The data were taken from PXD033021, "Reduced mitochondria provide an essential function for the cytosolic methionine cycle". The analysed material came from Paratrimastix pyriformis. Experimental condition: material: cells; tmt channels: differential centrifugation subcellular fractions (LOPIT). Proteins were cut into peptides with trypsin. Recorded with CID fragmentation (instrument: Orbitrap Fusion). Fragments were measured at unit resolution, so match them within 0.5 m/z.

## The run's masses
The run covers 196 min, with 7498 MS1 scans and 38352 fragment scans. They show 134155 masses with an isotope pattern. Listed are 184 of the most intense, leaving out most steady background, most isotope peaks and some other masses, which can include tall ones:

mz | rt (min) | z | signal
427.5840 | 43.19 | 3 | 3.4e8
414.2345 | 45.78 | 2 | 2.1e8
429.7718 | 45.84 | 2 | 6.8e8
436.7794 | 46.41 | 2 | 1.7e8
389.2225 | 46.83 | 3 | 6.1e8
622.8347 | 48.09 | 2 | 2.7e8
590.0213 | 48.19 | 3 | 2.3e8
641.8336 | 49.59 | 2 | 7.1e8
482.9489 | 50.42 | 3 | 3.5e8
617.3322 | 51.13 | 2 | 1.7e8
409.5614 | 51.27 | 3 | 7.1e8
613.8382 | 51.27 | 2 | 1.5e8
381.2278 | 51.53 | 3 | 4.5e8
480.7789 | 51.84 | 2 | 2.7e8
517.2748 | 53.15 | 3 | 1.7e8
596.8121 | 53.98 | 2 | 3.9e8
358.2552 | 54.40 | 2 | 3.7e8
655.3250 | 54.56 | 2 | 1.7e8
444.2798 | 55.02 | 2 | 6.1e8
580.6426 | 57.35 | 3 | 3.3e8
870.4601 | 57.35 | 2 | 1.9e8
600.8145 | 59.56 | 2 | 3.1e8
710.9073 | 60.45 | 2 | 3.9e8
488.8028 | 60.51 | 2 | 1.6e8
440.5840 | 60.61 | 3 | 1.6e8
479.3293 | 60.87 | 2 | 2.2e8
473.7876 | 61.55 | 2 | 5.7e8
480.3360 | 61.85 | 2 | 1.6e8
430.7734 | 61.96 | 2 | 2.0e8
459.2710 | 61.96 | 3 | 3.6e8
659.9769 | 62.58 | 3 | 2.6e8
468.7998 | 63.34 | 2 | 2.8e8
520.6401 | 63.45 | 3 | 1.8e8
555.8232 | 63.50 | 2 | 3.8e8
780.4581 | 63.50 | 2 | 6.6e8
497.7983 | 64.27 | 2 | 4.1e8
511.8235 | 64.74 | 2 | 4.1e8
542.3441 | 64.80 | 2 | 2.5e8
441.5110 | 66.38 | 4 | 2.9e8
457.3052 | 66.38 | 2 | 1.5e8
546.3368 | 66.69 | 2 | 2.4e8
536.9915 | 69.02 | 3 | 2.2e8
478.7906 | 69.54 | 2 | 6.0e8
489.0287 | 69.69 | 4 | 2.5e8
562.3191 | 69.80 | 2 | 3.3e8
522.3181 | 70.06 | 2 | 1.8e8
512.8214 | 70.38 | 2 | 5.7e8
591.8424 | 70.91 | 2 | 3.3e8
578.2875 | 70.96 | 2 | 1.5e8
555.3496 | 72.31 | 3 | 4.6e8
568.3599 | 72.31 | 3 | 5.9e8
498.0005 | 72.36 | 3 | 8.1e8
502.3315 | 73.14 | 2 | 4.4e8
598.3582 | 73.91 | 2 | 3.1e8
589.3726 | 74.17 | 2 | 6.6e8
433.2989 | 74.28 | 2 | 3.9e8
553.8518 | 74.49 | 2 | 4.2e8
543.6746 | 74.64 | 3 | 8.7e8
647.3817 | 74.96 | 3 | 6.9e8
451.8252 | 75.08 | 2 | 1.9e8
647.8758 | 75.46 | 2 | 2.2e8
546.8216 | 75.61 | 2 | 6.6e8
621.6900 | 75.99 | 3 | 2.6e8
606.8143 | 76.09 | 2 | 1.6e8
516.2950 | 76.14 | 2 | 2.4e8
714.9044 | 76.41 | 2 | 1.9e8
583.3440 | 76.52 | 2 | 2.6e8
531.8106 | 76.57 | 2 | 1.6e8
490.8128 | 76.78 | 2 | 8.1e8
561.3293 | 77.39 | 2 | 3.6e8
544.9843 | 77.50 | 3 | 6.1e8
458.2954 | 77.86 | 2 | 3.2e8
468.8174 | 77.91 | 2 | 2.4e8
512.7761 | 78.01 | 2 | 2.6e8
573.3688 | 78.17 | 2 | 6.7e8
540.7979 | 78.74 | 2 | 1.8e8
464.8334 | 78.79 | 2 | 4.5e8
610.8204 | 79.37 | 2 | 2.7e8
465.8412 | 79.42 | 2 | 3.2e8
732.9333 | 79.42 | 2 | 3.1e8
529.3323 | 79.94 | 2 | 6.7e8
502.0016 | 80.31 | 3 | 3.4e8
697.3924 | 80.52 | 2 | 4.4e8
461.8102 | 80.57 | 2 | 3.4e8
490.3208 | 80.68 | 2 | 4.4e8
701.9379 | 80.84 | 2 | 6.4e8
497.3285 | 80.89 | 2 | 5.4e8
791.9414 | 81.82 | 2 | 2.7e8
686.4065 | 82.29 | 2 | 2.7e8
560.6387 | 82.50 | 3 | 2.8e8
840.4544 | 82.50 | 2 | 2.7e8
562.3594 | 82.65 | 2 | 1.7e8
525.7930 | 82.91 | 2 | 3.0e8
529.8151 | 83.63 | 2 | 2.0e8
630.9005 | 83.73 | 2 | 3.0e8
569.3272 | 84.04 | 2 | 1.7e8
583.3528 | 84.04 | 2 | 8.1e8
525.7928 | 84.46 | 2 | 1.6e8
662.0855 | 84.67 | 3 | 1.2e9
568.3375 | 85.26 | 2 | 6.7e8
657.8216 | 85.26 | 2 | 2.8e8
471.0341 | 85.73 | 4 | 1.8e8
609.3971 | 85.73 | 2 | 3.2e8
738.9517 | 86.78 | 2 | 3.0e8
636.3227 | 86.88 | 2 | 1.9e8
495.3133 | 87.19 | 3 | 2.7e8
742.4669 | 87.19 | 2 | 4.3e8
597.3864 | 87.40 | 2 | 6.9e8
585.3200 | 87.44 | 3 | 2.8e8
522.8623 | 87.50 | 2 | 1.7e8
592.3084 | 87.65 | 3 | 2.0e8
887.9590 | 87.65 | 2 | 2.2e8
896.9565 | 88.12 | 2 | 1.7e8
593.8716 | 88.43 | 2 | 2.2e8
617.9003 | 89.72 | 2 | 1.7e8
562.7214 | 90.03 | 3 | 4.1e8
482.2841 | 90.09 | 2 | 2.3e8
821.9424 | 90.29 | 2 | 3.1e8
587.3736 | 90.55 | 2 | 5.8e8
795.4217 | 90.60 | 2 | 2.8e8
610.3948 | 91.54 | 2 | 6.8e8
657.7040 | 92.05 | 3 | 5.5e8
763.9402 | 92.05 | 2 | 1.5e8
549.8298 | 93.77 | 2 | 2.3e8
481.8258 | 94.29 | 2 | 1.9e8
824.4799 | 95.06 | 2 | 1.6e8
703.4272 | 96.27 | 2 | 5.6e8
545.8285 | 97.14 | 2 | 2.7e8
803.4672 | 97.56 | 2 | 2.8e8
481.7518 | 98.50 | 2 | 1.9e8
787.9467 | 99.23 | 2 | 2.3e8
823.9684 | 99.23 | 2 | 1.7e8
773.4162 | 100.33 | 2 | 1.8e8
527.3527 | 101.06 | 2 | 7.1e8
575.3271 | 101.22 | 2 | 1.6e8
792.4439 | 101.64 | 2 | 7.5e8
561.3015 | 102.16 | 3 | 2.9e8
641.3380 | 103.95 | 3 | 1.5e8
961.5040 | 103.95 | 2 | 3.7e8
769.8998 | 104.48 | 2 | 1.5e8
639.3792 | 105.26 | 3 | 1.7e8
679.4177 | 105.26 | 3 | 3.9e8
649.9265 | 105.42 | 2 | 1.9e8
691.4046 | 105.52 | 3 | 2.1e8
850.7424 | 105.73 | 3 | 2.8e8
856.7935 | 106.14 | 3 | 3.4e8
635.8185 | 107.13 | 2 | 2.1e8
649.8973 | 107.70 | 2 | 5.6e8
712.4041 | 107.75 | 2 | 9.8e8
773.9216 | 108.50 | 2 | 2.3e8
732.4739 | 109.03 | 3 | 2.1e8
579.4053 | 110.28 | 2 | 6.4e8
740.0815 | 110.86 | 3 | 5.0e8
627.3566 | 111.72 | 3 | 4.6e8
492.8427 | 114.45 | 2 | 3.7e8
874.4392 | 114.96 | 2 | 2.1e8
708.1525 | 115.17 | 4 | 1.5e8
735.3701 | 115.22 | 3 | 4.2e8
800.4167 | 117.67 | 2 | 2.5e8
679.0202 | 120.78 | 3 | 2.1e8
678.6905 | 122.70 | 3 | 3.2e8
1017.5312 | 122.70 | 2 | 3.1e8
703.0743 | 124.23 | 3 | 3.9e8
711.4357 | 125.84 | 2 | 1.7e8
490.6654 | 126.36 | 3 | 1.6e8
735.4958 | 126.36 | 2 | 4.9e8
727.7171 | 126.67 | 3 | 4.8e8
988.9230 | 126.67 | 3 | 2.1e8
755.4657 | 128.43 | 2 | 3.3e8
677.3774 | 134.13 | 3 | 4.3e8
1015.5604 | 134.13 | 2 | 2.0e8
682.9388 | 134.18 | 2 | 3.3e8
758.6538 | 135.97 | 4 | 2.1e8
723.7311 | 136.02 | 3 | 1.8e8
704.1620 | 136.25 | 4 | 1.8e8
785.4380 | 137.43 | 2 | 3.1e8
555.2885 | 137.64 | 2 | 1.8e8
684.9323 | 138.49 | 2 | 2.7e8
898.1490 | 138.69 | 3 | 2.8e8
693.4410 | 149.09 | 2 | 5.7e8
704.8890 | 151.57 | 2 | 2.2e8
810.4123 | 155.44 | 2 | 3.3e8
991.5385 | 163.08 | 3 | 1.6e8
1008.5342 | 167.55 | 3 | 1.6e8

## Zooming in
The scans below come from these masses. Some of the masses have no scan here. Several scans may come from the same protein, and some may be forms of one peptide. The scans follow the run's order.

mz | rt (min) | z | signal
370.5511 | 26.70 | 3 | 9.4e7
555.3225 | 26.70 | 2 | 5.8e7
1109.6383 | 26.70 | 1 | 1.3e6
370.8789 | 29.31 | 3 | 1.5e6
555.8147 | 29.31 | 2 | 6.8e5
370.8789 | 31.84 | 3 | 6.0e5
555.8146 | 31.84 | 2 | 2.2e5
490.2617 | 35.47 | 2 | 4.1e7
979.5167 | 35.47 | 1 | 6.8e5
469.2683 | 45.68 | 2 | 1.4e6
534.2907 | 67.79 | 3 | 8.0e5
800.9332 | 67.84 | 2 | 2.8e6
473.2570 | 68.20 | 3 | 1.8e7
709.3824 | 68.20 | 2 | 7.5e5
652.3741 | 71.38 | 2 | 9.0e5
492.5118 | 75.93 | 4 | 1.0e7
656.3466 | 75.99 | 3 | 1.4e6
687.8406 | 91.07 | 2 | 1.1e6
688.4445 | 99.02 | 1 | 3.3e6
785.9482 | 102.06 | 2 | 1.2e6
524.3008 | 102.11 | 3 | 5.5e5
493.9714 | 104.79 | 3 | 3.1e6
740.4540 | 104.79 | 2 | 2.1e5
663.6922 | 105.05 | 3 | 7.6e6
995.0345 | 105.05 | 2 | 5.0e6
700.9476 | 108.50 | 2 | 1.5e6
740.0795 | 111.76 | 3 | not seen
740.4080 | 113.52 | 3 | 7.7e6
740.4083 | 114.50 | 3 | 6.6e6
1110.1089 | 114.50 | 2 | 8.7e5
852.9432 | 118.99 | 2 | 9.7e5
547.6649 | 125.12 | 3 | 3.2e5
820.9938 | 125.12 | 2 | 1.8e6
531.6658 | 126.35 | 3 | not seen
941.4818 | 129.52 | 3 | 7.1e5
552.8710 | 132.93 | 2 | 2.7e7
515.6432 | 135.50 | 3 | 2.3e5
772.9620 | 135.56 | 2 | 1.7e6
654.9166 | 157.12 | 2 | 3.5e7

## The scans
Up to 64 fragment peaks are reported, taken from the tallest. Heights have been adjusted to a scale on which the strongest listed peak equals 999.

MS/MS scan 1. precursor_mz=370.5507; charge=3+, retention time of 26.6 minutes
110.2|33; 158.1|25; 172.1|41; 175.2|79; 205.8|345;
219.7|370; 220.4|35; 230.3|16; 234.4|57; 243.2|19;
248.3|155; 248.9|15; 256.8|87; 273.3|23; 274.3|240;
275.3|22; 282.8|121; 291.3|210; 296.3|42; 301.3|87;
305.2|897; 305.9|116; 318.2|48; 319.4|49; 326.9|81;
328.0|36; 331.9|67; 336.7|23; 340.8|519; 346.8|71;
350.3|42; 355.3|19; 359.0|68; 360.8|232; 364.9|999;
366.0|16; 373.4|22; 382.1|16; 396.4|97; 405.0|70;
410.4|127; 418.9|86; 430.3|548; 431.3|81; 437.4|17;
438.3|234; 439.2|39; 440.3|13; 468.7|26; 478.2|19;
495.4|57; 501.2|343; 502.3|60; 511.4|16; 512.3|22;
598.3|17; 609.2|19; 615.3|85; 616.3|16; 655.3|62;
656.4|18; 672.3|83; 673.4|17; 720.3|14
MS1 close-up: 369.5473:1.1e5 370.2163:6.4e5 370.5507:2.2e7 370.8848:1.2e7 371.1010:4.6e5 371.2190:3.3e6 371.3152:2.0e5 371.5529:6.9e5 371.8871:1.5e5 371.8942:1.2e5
Possible identities: {"(+229.16)-AHGNAGVVR": "99%"}
Ions assigned: immonium H = 110.2, y1-NH3 = 158.1, y1 = 175.2, b2²⁺ = 219.7, b3²⁺ = 248.3, a1 = 273.3, y2 = 274.3, b1 = 301.3, b4²⁺ = 305.2, y7²⁺ = 336.7, b5²⁺ = 340.8, p-H2O³⁺ = 364.9, y3 = 373.4, b7²⁺ = 418.9, y4 = 430.3, y4+i = 431.3, b2 = 438.3, b2+i = 439.2, b3 = 495.4, y5 = 501.2, y5+i = 502.3, y6 = 615.3, y6+i = 616.3, y7 = 672.3, y7+i = 673.4

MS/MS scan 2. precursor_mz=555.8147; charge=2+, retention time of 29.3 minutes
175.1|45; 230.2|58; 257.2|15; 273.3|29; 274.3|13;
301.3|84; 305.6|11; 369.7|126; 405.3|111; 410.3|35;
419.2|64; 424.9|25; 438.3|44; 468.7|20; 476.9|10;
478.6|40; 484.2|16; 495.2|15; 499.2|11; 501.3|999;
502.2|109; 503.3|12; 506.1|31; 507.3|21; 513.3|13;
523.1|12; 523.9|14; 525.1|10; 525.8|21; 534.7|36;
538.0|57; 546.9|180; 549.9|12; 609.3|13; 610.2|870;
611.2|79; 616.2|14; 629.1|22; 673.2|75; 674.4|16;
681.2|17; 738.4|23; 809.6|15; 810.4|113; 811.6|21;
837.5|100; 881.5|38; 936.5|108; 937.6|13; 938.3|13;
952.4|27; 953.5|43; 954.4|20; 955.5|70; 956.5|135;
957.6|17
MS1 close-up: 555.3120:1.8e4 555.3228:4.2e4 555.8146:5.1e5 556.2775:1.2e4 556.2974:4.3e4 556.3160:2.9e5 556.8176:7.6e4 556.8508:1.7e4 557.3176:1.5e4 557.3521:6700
Compared with scan 1, the neutral mass is about 0.98 Da heavier. The peaks in common include scan 1's b1, b2, b7²⁺, y1 and y5.
Possible identities: {"(+229.16)-AHGN(+0.98)AGVVR": "99%"}
Ions assigned: y1 = 175.1, a1 = 273.3, b1 = 301.3, b6²⁺ = 369.7, a2 = 410.3, b7²⁺ = 419.2, b2 = 438.3, y5 = 501.3, y5+i = 502.2, p-H2O²⁺ = 546.9, b4 = 610.2, b4+i = 611.2, y7 = 673.2, y7+i = 674.4, b6 = 738.4, y8 = 810.4, y8+i = 811.6, b7 = 837.5, b8 = 936.5, b8+i = 937.6

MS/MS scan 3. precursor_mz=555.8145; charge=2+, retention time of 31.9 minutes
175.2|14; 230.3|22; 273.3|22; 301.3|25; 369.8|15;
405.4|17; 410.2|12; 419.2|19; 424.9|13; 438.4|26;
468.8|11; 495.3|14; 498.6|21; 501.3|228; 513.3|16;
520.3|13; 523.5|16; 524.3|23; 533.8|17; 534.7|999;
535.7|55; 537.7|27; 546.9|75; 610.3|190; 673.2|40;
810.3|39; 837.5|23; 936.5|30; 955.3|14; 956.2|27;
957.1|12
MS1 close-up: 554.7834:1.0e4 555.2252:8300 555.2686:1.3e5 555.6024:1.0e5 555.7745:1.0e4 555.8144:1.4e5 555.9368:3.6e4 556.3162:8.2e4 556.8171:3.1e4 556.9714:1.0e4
The same precursor as scan 2, but 3 min later. The peaks in common include scan 2's b1, b2, b4, b7, b8, y5, y7 and y8.
Possible identities: {"(+229.16)-AHGN(+0.98)AGVVR": "99%"}
Ions assigned: a1 = 273.3, b1 = 301.3, b2 = 438.4, y5 = 501.3, p-H2O²⁺ = 546.9, b4 = 610.3, y7 = 673.2, y8 = 810.3, b7 = 837.5, b8 = 936.5

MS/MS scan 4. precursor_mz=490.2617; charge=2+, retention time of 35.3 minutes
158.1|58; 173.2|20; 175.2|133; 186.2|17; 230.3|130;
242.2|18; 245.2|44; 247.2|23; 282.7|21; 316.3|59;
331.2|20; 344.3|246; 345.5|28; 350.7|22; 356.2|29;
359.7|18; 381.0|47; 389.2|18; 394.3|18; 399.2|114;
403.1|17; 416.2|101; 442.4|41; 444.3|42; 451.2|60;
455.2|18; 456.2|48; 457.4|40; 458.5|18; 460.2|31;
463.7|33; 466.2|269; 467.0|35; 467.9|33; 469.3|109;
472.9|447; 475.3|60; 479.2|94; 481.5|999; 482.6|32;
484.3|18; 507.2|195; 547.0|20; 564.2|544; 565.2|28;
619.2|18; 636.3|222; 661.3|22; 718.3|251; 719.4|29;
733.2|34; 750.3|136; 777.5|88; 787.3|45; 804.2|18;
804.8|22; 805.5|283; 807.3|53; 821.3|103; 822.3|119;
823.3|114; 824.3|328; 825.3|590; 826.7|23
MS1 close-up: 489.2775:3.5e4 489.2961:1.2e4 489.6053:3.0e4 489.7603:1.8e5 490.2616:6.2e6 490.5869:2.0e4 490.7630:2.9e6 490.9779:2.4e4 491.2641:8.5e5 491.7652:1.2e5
Possible identities: {"(+229.16)-NYGPGSR": "99%"}
Ions assigned: y1-NH3 = 158.1, y1 = 175.2, a1 = 316.3, b1 = 344.3, y4-NH3 = 399.2, y4 = 416.2, y5-NH3 = 456.2, y5 = 472.9, a2 = 479.2, p-H2O²⁺ = 481.5, b2 = 507.2, b3 = 564.2, b3+i = 565.2, y6 = 636.3, b4 = 661.3, b5 = 718.3, b5+i = 719.4, a6 = 777.5, b6-H2O = 787.3, b6 = 805.5

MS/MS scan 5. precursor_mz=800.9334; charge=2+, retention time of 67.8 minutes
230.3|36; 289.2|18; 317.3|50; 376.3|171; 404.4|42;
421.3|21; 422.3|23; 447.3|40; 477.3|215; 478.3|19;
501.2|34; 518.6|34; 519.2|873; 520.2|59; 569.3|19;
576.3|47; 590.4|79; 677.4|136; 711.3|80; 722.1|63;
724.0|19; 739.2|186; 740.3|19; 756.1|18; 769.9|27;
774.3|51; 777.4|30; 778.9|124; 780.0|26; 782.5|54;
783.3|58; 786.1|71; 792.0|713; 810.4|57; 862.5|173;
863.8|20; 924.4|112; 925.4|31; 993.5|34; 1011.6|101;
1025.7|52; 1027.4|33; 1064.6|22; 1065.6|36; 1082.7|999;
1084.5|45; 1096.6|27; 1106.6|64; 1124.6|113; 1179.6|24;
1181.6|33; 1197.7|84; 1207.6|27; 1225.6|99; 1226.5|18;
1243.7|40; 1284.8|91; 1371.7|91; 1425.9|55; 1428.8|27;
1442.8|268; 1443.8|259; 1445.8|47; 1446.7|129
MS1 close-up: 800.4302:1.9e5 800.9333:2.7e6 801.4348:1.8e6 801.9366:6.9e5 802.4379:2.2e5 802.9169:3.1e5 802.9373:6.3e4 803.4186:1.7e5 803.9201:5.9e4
Possible identities: {"(+229.16)-SSDGYANSITK(+229.16)": "99%"}
Ions assigned: a1 = 289.2, b1 = 317.3, y1 = 376.3, b2 = 404.4, y2 = 477.3, y2+i = 478.3, b3-H2O = 501.2, b3 = 519.2, b3+i = 520.2, b4 = 576.3, y3 = 590.4, y4 = 677.4, a5 = 711.3, a6 = 782.5, p-H2O²⁺ = 792.0, b6 = 810.4, y6 = 862.5, b7 = 924.4, b7+i = 925.4, b8-H2O = 993.5, b8 = 1011.6, y7 = 1025.7, y8-H2O = 1064.6, y8-NH3 = 1065.6, y8 = 1082.7, a9 = 1096.6, b9-H2O = 1106.6, b9 = 1124.6, y9-H2O = 1179.6, y9 = 1197.7, b10-H2O = 1207.6, b10 = 1225.6, b10+i = 1226.5, y10 = 1284.8

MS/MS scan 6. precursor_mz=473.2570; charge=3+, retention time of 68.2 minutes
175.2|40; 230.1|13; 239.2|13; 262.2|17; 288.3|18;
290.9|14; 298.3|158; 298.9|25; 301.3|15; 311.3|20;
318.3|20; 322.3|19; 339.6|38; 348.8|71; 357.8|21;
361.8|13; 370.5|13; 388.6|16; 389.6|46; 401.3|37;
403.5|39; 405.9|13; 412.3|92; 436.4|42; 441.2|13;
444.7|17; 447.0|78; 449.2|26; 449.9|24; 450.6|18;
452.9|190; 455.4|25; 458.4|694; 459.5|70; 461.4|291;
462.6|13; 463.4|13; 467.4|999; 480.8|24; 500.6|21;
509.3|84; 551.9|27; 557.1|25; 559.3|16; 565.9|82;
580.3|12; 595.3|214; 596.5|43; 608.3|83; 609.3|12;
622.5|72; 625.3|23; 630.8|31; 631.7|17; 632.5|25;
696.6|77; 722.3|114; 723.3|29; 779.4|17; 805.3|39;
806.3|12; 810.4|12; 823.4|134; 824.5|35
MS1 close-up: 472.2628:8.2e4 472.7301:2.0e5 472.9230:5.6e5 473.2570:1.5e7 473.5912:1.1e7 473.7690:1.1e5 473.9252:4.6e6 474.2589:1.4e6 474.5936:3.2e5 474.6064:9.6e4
Possible identities: {"(+229.16)-AC(+57.02)FNTHGLIR": "99%"}
Ions assigned: y1 = 175.2, y5²⁺ = 298.3, y6²⁺ = 348.8, y3 = 401.3, b5²⁺ = 412.3, y4 = 458.4, y4+i = 459.5, b2 = 461.4, b2+i = 462.6, p-H2O³⁺ = 467.4, b6²⁺ = 480.8, b7²⁺ = 509.3, b8²⁺ = 565.9, y5 = 595.3, y5+i = 596.5, b3 = 608.3, b3+i = 609.3, b9²⁺ = 622.5, y6 = 696.6, b4 = 722.3, b4+i = 723.3, b5 = 823.4, b5+i = 824.5

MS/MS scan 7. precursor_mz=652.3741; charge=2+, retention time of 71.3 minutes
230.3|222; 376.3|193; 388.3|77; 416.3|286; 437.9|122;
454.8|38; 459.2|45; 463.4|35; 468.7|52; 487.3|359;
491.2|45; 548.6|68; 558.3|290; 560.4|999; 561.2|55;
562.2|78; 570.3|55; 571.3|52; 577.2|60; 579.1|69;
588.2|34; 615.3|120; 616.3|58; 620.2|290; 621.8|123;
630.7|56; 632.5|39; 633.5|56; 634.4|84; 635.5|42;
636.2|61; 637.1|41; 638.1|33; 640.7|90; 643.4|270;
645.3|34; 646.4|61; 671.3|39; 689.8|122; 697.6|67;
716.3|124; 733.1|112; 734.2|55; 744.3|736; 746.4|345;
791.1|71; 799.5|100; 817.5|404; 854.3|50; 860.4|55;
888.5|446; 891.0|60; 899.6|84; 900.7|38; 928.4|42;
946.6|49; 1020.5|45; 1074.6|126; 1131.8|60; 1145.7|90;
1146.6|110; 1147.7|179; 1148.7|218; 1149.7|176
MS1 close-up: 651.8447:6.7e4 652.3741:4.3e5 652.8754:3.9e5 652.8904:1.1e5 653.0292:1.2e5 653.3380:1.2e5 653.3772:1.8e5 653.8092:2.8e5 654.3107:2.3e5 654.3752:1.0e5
Possible identities: {"(+229.16)-WAAGEPSK(+229.16)": "99%"}
Ions assigned: y1 = 376.3, a1 = 388.3, b1 = 416.3, a2 = 459.2, y2 = 463.4, b2 = 487.3, b3 = 558.3, y3 = 560.4, y3+i = 561.2, b4 = 615.3, b4+i = 616.3, p-H2O²⁺ = 643.4, b5 = 744.3, y5 = 746.4, y6-H2O = 799.5, y6 = 817.5, y7 = 888.5, b7 = 928.4

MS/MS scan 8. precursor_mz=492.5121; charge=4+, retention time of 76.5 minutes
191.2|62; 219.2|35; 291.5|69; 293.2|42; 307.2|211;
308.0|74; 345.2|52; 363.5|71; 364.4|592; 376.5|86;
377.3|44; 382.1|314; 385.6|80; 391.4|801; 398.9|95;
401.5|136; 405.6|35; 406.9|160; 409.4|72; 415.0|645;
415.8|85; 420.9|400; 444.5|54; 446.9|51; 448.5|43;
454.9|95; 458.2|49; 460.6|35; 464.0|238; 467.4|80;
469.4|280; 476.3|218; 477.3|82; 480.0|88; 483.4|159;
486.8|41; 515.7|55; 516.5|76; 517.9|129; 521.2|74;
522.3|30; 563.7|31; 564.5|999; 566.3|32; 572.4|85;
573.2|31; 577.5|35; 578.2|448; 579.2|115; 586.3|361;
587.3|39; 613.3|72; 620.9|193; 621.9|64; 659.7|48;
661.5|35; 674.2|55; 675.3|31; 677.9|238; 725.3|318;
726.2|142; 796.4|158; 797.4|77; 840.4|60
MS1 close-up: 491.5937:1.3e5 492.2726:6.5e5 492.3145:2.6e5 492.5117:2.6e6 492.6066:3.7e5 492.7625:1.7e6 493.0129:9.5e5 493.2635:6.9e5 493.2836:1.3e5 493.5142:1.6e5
Possible identities: {"(+229.16)-FVHNLPPHAFGSVC(+57.02)R": "99%"}
Ions assigned: b3²⁺ = 307.2, b4²⁺ = 364.4, y10³⁺ = 376.5, b8³⁺ = 391.4, y7²⁺ = 398.9, b9³⁺ = 415.0, b5²⁺ = 420.9, b10³⁺ = 464.0, y8²⁺ = 467.4, b6²⁺ = 469.4, b2 = 476.3, b2+i = 477.3, y9²⁺ = 515.7, b7²⁺ = 517.9, y4 = 521.2, y4+i = 522.3, y10²⁺ = 564.5, y5 = 578.2, y5+i = 579.2, b8²⁺ = 586.3, y11²⁺ = 620.9, y12²⁺ = 677.9, y6 = 725.3, y6+i = 726.2, y7 = 796.4, y7+i = 797.4, b5 = 840.4

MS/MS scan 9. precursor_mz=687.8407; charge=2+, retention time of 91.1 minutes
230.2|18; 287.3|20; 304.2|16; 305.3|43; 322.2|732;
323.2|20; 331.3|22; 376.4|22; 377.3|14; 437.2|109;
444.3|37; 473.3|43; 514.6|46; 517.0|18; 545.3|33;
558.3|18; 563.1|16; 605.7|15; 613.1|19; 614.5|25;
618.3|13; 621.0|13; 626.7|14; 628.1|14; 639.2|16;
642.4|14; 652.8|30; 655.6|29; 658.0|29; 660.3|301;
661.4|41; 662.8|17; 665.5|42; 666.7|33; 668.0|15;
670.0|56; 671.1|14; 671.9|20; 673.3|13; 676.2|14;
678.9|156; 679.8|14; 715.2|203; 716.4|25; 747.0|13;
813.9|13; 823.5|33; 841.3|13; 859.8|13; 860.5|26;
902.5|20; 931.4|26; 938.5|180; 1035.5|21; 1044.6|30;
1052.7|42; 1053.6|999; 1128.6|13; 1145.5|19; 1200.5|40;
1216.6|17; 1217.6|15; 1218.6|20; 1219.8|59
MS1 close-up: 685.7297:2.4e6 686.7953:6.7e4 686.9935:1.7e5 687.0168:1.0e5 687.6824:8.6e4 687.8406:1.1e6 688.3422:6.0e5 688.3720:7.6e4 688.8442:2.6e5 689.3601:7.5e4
Possible identities: {"(+229.16)-TLTDYDDFR": "99%"}
Ions assigned: y2 = 322.2, b1 = 331.3, y3 = 437.2, b2 = 444.3, b3 = 545.3, b4 = 660.3, b4+i = 661.4, p-H2O²⁺ = 678.9, y5 = 715.2, b5 = 823.5, y7 = 931.4, b6 = 938.5, b7-H2O = 1035.5, y8 = 1044.6, b7 = 1053.6, b8 = 1200.5

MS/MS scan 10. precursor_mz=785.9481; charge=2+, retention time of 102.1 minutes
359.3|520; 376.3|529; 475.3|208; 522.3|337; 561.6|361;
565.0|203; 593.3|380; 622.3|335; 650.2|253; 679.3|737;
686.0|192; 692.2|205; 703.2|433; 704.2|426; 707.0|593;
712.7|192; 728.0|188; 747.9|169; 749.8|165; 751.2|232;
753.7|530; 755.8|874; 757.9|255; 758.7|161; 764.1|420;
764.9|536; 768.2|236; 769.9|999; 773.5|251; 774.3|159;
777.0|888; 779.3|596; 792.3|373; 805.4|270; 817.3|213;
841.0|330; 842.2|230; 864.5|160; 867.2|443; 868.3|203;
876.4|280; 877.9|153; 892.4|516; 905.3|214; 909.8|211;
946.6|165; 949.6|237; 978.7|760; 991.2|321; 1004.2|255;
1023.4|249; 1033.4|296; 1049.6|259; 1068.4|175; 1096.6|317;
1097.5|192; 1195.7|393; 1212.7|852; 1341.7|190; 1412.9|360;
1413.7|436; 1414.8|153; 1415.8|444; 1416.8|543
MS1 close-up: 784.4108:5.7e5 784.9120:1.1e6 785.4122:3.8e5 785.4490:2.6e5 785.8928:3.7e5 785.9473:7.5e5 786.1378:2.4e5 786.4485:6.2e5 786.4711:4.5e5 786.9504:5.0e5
Possible identities: {"(+229.16)-EYAGEIGFVK(+229.16)": "99%"}
Ions assigned: b1 = 359.3, y1 = 376.3, y2 = 475.3, b2 = 522.3, b3 = 593.3, y3 = 622.3, b4 = 650.2, y4 = 679.3, p-H2O²⁺ = 777.0, b5 = 779.3, y5 = 792.3, b6 = 892.4, b7 = 949.6, y7 = 978.7, y8 = 1049.6, b8 = 1096.6, b8+i = 1097.5, b9 = 1195.7, y9 = 1212.7

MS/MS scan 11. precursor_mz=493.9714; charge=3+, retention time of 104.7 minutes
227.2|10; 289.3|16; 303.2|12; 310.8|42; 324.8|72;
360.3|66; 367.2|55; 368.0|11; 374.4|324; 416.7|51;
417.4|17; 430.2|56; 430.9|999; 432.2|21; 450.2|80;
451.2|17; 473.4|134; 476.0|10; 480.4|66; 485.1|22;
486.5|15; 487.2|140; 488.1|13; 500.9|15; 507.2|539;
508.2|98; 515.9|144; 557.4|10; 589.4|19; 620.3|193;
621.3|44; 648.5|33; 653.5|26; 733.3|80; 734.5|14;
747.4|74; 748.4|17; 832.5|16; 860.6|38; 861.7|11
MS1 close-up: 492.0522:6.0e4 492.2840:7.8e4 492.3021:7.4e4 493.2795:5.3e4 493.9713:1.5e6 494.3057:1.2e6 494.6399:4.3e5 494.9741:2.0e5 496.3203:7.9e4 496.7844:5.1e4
Possible identities: {"(+229.16)-HLPAVLLGFQR": "99%"}
Ions assigned: y5²⁺ = 310.8, b4²⁺ = 324.8, b5²⁺ = 374.4, y7²⁺ = 416.7, b6²⁺ = 430.9, y3 = 450.2, y3+i = 451.2, b2 = 480.4, b7²⁺ = 487.2, y4 = 507.2, y4+i = 508.2, b8²⁺ = 515.9, y5 = 620.3, y5+i = 621.3, b4 = 648.5, b10²⁺ = 653.5, y6 = 733.3, y6+i = 734.5, b5 = 747.4, b5+i = 748.4, b6 = 860.6, b6+i = 861.7

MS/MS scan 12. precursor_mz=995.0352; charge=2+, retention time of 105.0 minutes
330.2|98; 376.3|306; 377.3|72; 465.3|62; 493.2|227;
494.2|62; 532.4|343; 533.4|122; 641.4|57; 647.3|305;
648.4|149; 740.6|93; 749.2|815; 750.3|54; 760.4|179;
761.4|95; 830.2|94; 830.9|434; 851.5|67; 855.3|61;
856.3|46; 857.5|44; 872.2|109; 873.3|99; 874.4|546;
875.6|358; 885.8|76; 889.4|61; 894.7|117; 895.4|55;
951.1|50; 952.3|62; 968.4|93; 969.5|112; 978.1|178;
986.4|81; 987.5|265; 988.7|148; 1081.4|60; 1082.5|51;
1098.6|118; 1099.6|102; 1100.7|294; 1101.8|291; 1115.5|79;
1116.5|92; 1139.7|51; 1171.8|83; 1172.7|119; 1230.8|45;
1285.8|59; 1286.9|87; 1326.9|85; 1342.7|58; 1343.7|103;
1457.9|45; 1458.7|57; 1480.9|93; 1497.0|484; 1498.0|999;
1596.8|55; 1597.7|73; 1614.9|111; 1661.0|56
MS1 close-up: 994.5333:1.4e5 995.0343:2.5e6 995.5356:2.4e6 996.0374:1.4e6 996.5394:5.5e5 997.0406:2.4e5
Possible identities: {"SNQYPNNALLNIDGVK(+229.16)": "99%"}
Ions assigned: b3 = 330.2, y1 = 376.3, y1+i = 377.3, a4 = 465.3, b4 = 493.2, b4+i = 494.2, y3 = 532.4, y3+i = 533.4, y4 = 647.3, y4+i = 648.4, y12²⁺ = 749.2, y5 = 760.4, y5+i = 761.4, y13²⁺ = 830.9, y6 = 874.4, y6+i = 875.6, b8 = 889.4, y14²⁺ = 894.7, p-H2O²⁺ = 986.4, y7 = 987.5, y7+i = 988.7, b10-NH3 = 1098.6, b10-NH3+i = 1099.6, y8 = 1100.7, b10 = 1115.5, y9 = 1171.8, y10 = 1285.8, b12 = 1342.7, b13 = 1457.9, y12 = 1497.0, b15-NH3 = 1596.8

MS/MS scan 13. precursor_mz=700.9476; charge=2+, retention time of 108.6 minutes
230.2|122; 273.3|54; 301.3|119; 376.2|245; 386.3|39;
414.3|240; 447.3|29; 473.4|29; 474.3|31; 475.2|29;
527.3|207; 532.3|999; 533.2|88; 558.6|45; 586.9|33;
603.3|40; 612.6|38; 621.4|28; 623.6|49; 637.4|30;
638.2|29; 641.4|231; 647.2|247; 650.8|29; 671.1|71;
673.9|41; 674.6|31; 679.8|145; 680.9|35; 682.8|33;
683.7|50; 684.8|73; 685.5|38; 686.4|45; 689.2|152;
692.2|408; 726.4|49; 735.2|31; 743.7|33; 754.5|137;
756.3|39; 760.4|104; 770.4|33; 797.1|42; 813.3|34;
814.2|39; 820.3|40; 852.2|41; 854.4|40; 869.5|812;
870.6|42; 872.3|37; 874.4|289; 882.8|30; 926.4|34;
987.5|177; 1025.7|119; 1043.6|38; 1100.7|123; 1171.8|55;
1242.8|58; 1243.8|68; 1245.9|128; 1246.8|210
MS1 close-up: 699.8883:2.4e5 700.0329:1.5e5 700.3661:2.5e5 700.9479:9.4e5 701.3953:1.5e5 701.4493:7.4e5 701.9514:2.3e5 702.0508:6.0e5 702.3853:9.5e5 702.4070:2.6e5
Compared with scan 12, this peptide measures about 588.18 Da lighter. The peaks in common include that scan's y1, y3, y4, y5, y6, y7 and y8. Moved by the same mass: scan 12's b8 to 301.3 (b1 here), b10 to 527.3 (b3 here), b12 to 754.5 (b5 here), b13 to 869.5 (b6 here).
Possible identities: {"(+229.16)-ALLNIDGVK(+229.16)": "99%"}
Ions assigned: a1 = 273.3, b1 = 301.3, y1 = 376.2, a2 = 386.3, b2 = 414.3, b3 = 527.3, y3 = 532.3, y3+i = 533.2, b4 = 641.4, y4 = 647.2, p-H2O²⁺ = 692.2, b5 = 754.5, y5 = 760.4, b6 = 869.5, b6+i = 870.6, y6 = 874.4, b7 = 926.4, y7 = 987.5, b8 = 1025.7, y8 = 1100.7

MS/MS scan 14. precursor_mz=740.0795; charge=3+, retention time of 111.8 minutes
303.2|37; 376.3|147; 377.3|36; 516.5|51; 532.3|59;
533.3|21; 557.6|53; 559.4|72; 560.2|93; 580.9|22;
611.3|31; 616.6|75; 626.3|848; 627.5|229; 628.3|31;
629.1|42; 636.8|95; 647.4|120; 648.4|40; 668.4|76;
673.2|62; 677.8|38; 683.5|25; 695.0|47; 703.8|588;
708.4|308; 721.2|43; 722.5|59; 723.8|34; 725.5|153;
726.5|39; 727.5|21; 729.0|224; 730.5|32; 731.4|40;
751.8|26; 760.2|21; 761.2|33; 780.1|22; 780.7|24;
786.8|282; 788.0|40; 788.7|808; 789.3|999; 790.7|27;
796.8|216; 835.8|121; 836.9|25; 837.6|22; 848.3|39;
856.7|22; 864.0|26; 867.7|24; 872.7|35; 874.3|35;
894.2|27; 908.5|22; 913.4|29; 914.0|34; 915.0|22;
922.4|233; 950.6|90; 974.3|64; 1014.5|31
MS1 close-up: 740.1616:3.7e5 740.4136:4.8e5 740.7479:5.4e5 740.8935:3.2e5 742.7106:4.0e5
Compared with scan 12, the neutral mass is about 229.16 Da heavier. Shared peaks include scan 12's y1, y3 and y4. Moved by the same mass: that scan's b3 to 559.4, b4 to 722.5.
Possible identities: {"(+229.16)-SNQYPNNALLNIDGVK(+229.16)": "90%"}
Ions assigned: y1 = 376.3, y1+i = 377.3, y3 = 532.3, y3+i = 533.3, b3 = 559.4, b8²⁺ = 560.2, y4 = 647.4, y4+i = 648.4, b4 = 722.5, b12²⁺ = 786.8, b15²⁺ = 922.4

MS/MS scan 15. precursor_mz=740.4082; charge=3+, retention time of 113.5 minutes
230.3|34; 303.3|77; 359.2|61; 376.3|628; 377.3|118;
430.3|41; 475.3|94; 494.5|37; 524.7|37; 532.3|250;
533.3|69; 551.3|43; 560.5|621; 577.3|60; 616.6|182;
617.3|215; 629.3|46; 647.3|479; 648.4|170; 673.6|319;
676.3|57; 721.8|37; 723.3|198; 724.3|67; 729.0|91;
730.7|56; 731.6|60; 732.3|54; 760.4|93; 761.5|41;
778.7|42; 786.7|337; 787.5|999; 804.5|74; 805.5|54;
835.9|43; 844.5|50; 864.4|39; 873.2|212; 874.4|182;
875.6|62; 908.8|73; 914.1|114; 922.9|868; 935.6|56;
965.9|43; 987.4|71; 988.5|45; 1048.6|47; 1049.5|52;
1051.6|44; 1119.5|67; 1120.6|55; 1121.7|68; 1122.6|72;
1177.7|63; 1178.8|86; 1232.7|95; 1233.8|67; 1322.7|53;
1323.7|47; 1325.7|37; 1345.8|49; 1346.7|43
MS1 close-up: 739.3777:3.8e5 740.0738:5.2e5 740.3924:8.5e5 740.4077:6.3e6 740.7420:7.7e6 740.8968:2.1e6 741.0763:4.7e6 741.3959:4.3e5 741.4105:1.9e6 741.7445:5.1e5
Against scan 14, this peptide measures about 0.99 Da heavier. Shared peaks include that scan's b8²⁺, b12²⁺, b15²⁺, y1, y3 and y4.
Possible identities: {"(+229.16)-SN(+0.98)QYPNNALLNIDGVK(+229.16)": "50%", "(+229.16)-SNQ(+0.98)YPNNALLNIDGVK(+229.16)": "40%"}
These differ only in where the modification sits.
Ions assigned (top candidate): y1-NH3 = 359.2, y1 = 376.3, y1+i = 377.3, y2 = 475.3, y3 = 532.3, y3+i = 533.3, b8²⁺ = 560.5, b9²⁺ = 617.3, y4-H2O = 629.3, y4 = 647.3, y4+i = 648.4, b10²⁺ = 673.6, b4 = 723.3, b4+i = 724.3, y5 = 760.4, y5+i = 761.5, b12²⁺ = 786.7, b13²⁺ = 844.5, b14²⁺ = 873.2, b15²⁺ = 922.9, y7 = 987.4, y7+i = 988.5, b7 = 1048.6, b8 = 1119.5, b8+i = 1120.6, b9 = 1232.7, b9+i = 1233.8, b10 = 1345.8, b10+i = 1346.7

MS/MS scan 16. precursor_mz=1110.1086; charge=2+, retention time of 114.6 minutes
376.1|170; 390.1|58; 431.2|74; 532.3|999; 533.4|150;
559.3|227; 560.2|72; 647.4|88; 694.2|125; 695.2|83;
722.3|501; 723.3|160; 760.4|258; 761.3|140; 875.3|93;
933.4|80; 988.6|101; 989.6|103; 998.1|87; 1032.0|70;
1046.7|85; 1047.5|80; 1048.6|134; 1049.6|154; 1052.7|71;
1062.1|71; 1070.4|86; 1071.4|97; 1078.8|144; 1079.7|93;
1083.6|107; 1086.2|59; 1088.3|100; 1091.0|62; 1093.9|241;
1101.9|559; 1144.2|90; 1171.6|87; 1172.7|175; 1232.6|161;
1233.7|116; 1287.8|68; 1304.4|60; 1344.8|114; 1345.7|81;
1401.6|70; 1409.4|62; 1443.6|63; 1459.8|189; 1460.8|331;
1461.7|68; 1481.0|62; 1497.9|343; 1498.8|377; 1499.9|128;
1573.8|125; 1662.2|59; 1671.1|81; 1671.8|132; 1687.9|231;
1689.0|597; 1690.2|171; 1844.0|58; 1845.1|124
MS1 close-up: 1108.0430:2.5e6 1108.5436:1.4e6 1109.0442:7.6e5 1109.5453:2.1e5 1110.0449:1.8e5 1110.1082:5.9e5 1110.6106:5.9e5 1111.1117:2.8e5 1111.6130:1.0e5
Compared with scan 14, this peptide measures about 0.99 Da heavier. Recurring here: that scan's b3, b4, y1, y3 and y4.
Possible identities: {"(+229.16)-SNQYPNNALLN(+0.98)IDGVK(+229.16)": "98%"}
Ions assigned: y1 = 376.1, b2 = 431.2, y3 = 532.3, y3+i = 533.4, b3 = 559.3, b3+i = 560.2, y4 = 647.4, a4 = 694.2, b4 = 722.3, b4+i = 723.3, y5 = 760.4, y5+i = 761.3, y6 = 875.3, b6 = 933.4, y7 = 988.6, y8-H2O = 1083.6, y9 = 1172.7, b10 = 1344.8, b10+i = 1345.7, b11 = 1459.8, y12-NH3 = 1481.0, y12 = 1497.9, y12+i = 1498.8, b13 = 1687.9, b15 = 1844.0

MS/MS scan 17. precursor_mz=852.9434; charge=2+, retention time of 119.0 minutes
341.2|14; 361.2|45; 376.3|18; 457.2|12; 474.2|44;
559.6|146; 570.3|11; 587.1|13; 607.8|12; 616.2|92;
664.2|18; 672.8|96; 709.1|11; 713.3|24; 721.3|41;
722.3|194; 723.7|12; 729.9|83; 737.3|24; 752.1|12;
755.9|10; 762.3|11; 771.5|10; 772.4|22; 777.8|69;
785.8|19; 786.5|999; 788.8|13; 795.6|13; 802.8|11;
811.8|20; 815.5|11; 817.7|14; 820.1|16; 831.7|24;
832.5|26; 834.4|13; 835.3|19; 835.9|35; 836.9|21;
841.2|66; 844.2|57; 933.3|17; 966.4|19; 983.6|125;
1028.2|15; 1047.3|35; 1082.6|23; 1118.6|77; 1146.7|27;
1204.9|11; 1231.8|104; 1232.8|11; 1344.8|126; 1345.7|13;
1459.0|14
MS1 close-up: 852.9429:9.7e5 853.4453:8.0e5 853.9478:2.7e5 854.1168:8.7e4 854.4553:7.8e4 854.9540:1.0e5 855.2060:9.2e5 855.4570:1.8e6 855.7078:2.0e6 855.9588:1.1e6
Compared with scan 16, the neutral mass is about 514.33 Da lighter. The peaks in common include scan 16's b3, b4 and b10. Moved by the same mass: that scan's y6 to 361.2 (y3 here), y7 to 474.2 (y4 here), y12 to 983.6 (y9 here).
Possible identities: {"(+229.16)-SNQYPNNALLNID": "99%"}
Ions assigned: y3 = 361.2, y4 = 474.2, b3 = 559.6, b4 = 722.3, y7 = 772.4, p-H2O²⁺ = 844.2, y9 = 983.6, b8 = 1118.6, y10 = 1146.7, b9 = 1231.8, b9+i = 1232.8, b10 = 1344.8, b10+i = 1345.7

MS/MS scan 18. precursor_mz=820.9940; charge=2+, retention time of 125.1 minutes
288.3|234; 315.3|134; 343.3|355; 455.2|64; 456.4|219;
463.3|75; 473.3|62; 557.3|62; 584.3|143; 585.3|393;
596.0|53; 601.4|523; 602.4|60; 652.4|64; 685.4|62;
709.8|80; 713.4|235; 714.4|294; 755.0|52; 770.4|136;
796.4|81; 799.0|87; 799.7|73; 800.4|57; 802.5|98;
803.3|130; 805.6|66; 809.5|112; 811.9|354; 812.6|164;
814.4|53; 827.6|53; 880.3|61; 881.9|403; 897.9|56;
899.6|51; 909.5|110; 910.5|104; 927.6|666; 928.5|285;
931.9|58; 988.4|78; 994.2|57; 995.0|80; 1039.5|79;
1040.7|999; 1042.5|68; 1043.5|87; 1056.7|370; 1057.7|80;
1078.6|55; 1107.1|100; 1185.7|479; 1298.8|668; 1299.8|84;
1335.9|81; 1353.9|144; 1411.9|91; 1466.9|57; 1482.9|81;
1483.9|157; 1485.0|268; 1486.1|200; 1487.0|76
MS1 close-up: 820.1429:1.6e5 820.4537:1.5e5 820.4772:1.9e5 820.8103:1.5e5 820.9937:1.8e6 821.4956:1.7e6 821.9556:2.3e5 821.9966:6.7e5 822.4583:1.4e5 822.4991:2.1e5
Possible identities: {"(+229.16)-IIEQTLLPSELR": "99%"}
Ions assigned: y2 = 288.3, a1 = 315.3, b1 = 343.3, b2 = 456.4, a3 = 557.3, y5-NH3 or y10-H2O²⁺ = 584.3, b3 = 585.3, y5 = 601.4, y5+i = 602.4, a4 = 685.4, b4 = 713.4, y6 = 714.4, b5-H2O = 796.4, y7-H2O = 809.5, p-H2O²⁺ = 811.9, b5 = 814.4, y7 = 827.6, a6 = 899.6, b6-H2O = 909.5, b6 = 927.6, y8 = 928.5, b7 = 1040.7, y9 = 1056.7, y9+i = 1057.7, y10 = 1185.7, y11 = 1298.8, y11+i = 1299.8, b10-H2O = 1335.9, b10 = 1353.9, b11 = 1466.9

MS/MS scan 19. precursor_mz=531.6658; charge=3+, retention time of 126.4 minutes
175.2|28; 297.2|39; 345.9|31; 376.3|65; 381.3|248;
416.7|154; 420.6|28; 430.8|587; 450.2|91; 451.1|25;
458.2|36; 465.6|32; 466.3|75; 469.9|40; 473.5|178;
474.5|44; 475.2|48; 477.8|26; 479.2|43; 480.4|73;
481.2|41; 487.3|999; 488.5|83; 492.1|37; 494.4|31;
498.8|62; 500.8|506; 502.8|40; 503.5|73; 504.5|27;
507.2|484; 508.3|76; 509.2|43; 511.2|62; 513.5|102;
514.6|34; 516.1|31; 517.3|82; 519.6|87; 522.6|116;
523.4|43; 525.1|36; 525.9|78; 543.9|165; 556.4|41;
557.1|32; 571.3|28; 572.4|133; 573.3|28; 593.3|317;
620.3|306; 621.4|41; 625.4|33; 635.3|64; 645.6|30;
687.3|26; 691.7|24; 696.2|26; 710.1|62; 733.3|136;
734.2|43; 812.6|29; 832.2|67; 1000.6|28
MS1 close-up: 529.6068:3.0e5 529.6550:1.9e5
Compared with scan 11, the neutral mass is about 113.08 Da heavier. Shared peaks include that scan's y3, y4, y5, y6 and y7²⁺. Moved by the same mass, divided by the ion's charge: that scan's b2 to 593.3 (b3 here), b4²⁺ to 381.3 (b5²⁺ here), b5²⁺ to 430.8 (b6²⁺ here), b6²⁺ to 487.3 (b7²⁺ here), b7²⁺ to 543.9 (b8²⁺ here).
Possible identities: {"(+229.16)-LHLPAVLLGFQR": "99%"}
Ions assigned: b3²⁺ = 297.2, b5²⁺ = 381.3, y7²⁺ = 416.7, b6²⁺ = 430.8, y3 = 450.2, y3+i = 451.1, b2 = 480.4, b7²⁺ = 487.3, y9²⁺ = 500.8, y4 = 507.2, y4+i = 508.3, b8²⁺ = 543.9, b9²⁺ = 572.4, b3 = 593.3, y5 = 620.3, y5+i = 621.4, y6 = 733.3, y6+i = 734.2, y9 = 1000.6

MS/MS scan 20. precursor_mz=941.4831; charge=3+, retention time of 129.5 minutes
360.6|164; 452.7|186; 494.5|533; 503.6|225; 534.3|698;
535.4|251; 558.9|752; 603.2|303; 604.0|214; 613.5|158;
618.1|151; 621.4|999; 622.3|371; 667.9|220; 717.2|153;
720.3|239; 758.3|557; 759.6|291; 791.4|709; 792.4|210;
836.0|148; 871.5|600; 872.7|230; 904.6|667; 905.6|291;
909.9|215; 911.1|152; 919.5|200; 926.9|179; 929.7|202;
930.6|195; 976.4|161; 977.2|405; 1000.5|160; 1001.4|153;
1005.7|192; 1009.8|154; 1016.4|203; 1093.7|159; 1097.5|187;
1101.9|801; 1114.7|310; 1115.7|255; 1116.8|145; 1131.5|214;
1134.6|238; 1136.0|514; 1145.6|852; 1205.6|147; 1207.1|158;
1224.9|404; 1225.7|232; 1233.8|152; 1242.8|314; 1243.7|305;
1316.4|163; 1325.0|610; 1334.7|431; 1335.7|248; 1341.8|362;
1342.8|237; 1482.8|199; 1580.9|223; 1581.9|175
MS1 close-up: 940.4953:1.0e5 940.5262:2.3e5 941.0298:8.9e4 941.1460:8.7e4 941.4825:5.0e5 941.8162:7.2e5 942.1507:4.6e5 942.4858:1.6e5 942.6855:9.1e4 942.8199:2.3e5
Possible identities: {"(+229.16)-QTNFALTEAEFVQNELHSPYVR": "99%"}
Ions assigned: y4 = 534.3, y4+i = 535.4, y5 = 621.4, y5+i = 622.3, b4 = 720.3, y6 = 758.3, b5 or b12²⁺ = 791.4, y14-H2O²⁺ = 836.0, y7 = 871.5, y7+i = 872.7, b6 = 904.6, b6+i = 905.6, y15²⁺ = 909.9, b15²⁺ = 976.4, y8 = 1000.5, b7 = 1005.7, y17²⁺ = 1016.4, y9-NH3 = 1097.5, b17²⁺ = 1101.9, y9 = 1114.7, y9+i = 1115.7, b8 = 1134.6, b18²⁺ = 1145.6, b9 = 1205.6, y10 = 1242.8, y10+i = 1243.7, b21²⁺ = 1325.0, b10 = 1334.7, b10+i = 1335.7, y11 = 1341.8, y11+i = 1342.8, b12 = 1580.9, b12+i = 1581.9

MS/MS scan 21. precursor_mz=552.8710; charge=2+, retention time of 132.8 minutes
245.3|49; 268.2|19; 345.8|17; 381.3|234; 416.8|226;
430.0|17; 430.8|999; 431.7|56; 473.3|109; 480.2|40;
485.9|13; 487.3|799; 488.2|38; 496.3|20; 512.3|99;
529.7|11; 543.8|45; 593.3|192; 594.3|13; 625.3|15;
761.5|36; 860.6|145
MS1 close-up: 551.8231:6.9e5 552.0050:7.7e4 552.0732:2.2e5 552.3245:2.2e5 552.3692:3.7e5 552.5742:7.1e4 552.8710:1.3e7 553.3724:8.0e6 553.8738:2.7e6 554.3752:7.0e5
Against scan 19, this peptide measures about 488.25 Da lighter. The peaks in common include that scan's b2, b3, b5²⁺, b6²⁺ and b7²⁺. Moved by the same mass: scan 19's y6 to 245.3 (y2 here), y9 to 512.3 (y5 here).
Possible identities: {"(+229.16)-LHLPAVLL": "99%"}
Ions assigned: y2 = 245.3, b5²⁺ = 381.3, b6²⁺ = 430.8, b2 = 480.2, b7²⁺ = 487.3, y5 = 512.3, p-H2O²⁺ = 543.8, b3 = 593.3, b3+i = 594.3, b5 = 761.5, b6 = 860.6

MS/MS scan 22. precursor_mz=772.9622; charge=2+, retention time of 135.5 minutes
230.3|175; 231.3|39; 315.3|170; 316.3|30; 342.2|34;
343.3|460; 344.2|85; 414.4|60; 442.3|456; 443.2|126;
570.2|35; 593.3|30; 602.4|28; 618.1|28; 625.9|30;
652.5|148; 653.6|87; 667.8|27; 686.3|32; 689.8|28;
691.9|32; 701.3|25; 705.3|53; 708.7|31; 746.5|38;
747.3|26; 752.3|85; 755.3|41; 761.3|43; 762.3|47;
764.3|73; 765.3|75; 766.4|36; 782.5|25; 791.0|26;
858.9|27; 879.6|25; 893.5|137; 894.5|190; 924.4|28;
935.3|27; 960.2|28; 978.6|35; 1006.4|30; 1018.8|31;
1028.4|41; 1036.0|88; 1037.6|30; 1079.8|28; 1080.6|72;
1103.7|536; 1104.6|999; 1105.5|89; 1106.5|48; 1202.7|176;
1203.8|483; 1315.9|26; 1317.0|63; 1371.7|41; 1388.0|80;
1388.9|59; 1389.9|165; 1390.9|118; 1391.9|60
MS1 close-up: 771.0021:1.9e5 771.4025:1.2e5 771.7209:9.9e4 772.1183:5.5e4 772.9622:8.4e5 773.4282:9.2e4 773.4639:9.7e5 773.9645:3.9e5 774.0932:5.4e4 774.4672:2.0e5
Possible identities: {"(+229.16)-IVPIIQWYQR": "99%"}
Ions assigned: a1 = 315.3, b1 = 343.3, a2 = 414.4, b2 = 442.3, b2+i = 443.2, b4 or y4 = 652.5, y6 = 893.5, y7 = 1006.4, b7 = 1079.8, y8 = 1103.7, y9 = 1202.7

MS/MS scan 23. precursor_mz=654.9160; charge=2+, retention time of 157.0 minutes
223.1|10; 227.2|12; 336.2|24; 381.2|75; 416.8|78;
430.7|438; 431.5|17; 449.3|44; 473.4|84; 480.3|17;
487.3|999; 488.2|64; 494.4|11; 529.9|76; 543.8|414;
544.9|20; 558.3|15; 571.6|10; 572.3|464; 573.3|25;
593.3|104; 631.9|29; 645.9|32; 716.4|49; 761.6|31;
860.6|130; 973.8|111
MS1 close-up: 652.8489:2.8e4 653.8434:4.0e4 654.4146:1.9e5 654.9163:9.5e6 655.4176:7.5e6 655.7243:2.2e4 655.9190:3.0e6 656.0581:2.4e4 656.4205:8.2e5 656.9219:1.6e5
Compared with scan 21, this peptide measures about 204.09 Da heavier. Recurring here: that scan's b2, b3, b5, b5²⁺, b6, b6²⁺ and b7²⁺. Shifted by that mass: scan 21's y2 to 449.3 (y4 here), y5 to 716.4 (y7 here).
Possible identities: {"(+229.16)-LHLPAVLLGF": "99%"}
Ions assigned: y2 = 223.1, y3 = 336.2, b5²⁺ = 381.2, b6²⁺ = 430.7, y4 = 449.3, b2 = 480.3, b7²⁺ = 487.3, b8²⁺ = 543.8, b9²⁺ = 572.3, b3 = 593.3, p-H2O²⁺ = 645.9, y7 = 716.4, b5 = 761.6, b6 = 860.6, b7 = 973.8

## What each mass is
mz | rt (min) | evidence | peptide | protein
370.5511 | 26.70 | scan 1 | (+229.16)-AHGNAGVVR | 60S ribosomal protein L35a-1 (A0ABQ8UT20)
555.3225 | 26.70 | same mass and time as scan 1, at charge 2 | (+229.16)-AHGNAGVVR | 60S ribosomal protein L35a-1 (A0ABQ8UT20)
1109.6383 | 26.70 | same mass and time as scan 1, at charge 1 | (+229.16)-AHGNAGVVR | 60S ribosomal protein L35a-1 (A0ABQ8UT20)
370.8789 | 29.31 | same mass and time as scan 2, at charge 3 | (+229.16)-AHGN(+0.98)AGVVR | 60S ribosomal protein L35a-1 (A0ABQ8UT20)
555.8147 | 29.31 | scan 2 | (+229.16)-AHGN(+0.98)AGVVR | 60S ribosomal protein L35a-1 (A0ABQ8UT20)
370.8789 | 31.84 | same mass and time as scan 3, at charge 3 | (+229.16)-AHGN(+0.98)AGVVR | 60S ribosomal protein L35a-1 (A0ABQ8UT20)
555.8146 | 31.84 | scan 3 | (+229.16)-AHGN(+0.98)AGVVR | 60S ribosomal protein L35a-1 (A0ABQ8UT20)
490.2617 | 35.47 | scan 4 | (+229.16)-NYGPGSR | Importin subunit alpha-2 (A0ABQ8UQL1)
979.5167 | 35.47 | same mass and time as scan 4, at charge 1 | (+229.16)-NYGPGSR | Importin subunit alpha-2 (A0ABQ8UQL1)
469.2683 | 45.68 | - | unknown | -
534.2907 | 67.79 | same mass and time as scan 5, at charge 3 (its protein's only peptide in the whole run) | (+229.16)-SSDGYANSITK(+229.16) | Endoplasmic reticulum junction formation protein lunapark (A0ABQ8UP73) (rests on one peptide)
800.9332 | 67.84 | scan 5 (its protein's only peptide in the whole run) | (+229.16)-SSDGYANSITK(+229.16) | Endoplasmic reticulum junction formation protein lunapark (A0ABQ8UP73) (rests on one peptide)
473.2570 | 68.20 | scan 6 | (+229.16)-AC(+57.02)FNTHGLIR | Importin subunit alpha-2 (A0ABQ8UQL1)
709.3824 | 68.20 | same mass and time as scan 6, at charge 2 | (+229.16)-AC(+57.02)FNTHGLIR | Importin subunit alpha-2 (A0ABQ8UQL1)
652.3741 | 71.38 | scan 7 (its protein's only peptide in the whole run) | (+229.16)-WAAGEPSK(+229.16) | Autophagy-related protein 3 (A0ABQ8UVC1) (rests on one peptide)
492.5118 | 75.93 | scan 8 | (+229.16)-FVHNLPPHAFGSVC(+57.02)R | 60S ribosomal protein L35a-1 (A0ABQ8UT20)
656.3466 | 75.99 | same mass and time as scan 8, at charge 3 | (+229.16)-FVHNLPPHAFGSVC(+57.02)R | 60S ribosomal protein L35a-1 (A0ABQ8UT20)
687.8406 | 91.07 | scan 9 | (+229.16)-TLTDYDDFR | Uncharacterized protein (A0ABQ8UI33)
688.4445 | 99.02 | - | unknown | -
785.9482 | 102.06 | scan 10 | (+229.16)-EYAGEIGFVK(+229.16) | Importin subunit alpha-2 (A0ABQ8UQL1)
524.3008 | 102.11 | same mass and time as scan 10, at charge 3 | (+229.16)-EYAGEIGFVK(+229.16) | Importin subunit alpha-2 (A0ABQ8UQL1)
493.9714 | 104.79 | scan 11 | (+229.16)-HLPAVLLGFQR | 60S ribosomal protein L35a-1 (A0ABQ8UT20)
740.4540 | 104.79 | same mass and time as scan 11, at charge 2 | (+229.16)-HLPAVLLGFQR | 60S ribosomal protein L35a-1 (A0ABQ8UT20)
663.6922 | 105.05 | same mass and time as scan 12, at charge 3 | SNQYPNNALLNIDGVK(+229.16) | 60S ribosomal protein L35a-1 (A0ABQ8UT20)
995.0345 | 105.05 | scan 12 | SNQYPNNALLNIDGVK(+229.16) | 60S ribosomal protein L35a-1 (A0ABQ8UT20)
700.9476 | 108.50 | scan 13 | (+229.16)-ALLNIDGVK(+229.16) | 60S ribosomal protein L35a-1 (A0ABQ8UT20)
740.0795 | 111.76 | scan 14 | (+229.16)-SNQYPNNALLNIDGVK(+229.16) | 60S ribosomal protein L35a-1 (A0ABQ8UT20)
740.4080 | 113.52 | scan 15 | (+229.16)-SN(+0.98)QYPNNALLNIDGVK(+229.16) (site uncertain) | 60S ribosomal protein L35a-1 (A0ABQ8UT20)
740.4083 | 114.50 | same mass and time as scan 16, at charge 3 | (+229.16)-SNQYPNNALLN(+0.98)IDGVK(+229.16) | 60S ribosomal protein L35a-1 (A0ABQ8UT20)
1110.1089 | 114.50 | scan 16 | (+229.16)-SNQYPNNALLN(+0.98)IDGVK(+229.16) | 60S ribosomal protein L35a-1 (A0ABQ8UT20)
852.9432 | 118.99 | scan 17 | (+229.16)-SNQYPNNALLNID | 60S ribosomal protein L35a-1 (A0ABQ8UT20)
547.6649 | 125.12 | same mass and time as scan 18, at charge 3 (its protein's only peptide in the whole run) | (+229.16)-IIEQTLLPSELR | Methylthioribose-1-phosphate isomerase (A0ABQ8UDV3) (rests on one peptide)
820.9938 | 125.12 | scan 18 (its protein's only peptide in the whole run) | (+229.16)-IIEQTLLPSELR | Methylthioribose-1-phosphate isomerase (A0ABQ8UDV3) (rests on one peptide)
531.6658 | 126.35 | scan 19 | (+229.16)-LHLPAVLLGFQR | 60S ribosomal protein L35a-1 (A0ABQ8UT20)
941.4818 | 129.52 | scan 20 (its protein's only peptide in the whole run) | (+229.16)-QTNFALTEAEFVQNELHSPYVR | Conserved oligomeric Golgi complex subunit 4 (A0ABQ8UP54) (rests on one peptide)
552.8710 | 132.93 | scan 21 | (+229.16)-LHLPAVLL | 60S ribosomal protein L35a-1 (A0ABQ8UT20)
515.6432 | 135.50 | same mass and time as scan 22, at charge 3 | (+229.16)-IVPIIQWYQR | Uncharacterized protein (A0ABQ8UI33)
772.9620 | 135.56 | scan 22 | (+229.16)-IVPIIQWYQR | Uncharacterized protein (A0ABQ8UI33)
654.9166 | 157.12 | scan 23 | (+229.16)-LHLPAVLLGF | 60S ribosomal protein L35a-1 (A0ABQ8UT20)

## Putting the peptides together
- Scans 1, 2, 3, 8, 11, 12, 13, 14, 15, 16, 17, 19, 21 and 23: 9 peptides of 60S ribosomal protein L35a-1 (PAPYR_3119, A0ABQ8UT20). These scans cover residues 4-15, 18-33, 76-84 and 87-101 of its 109 residues.
- Scans 4, 6 and 10: 3 peptides of Importin subunit alpha-2 (PAPYR_2964, A0ABQ8UQL1). These scans cover residues 11-17, 21-30 and 43-52 of its 534 residues.
- Scans 9 and 22: 2 peptides of Uncharacterized protein (PAPYR_5158, A0ABQ8UI33). These scans cover residues 99-108 and 282-290 of its 492 residues.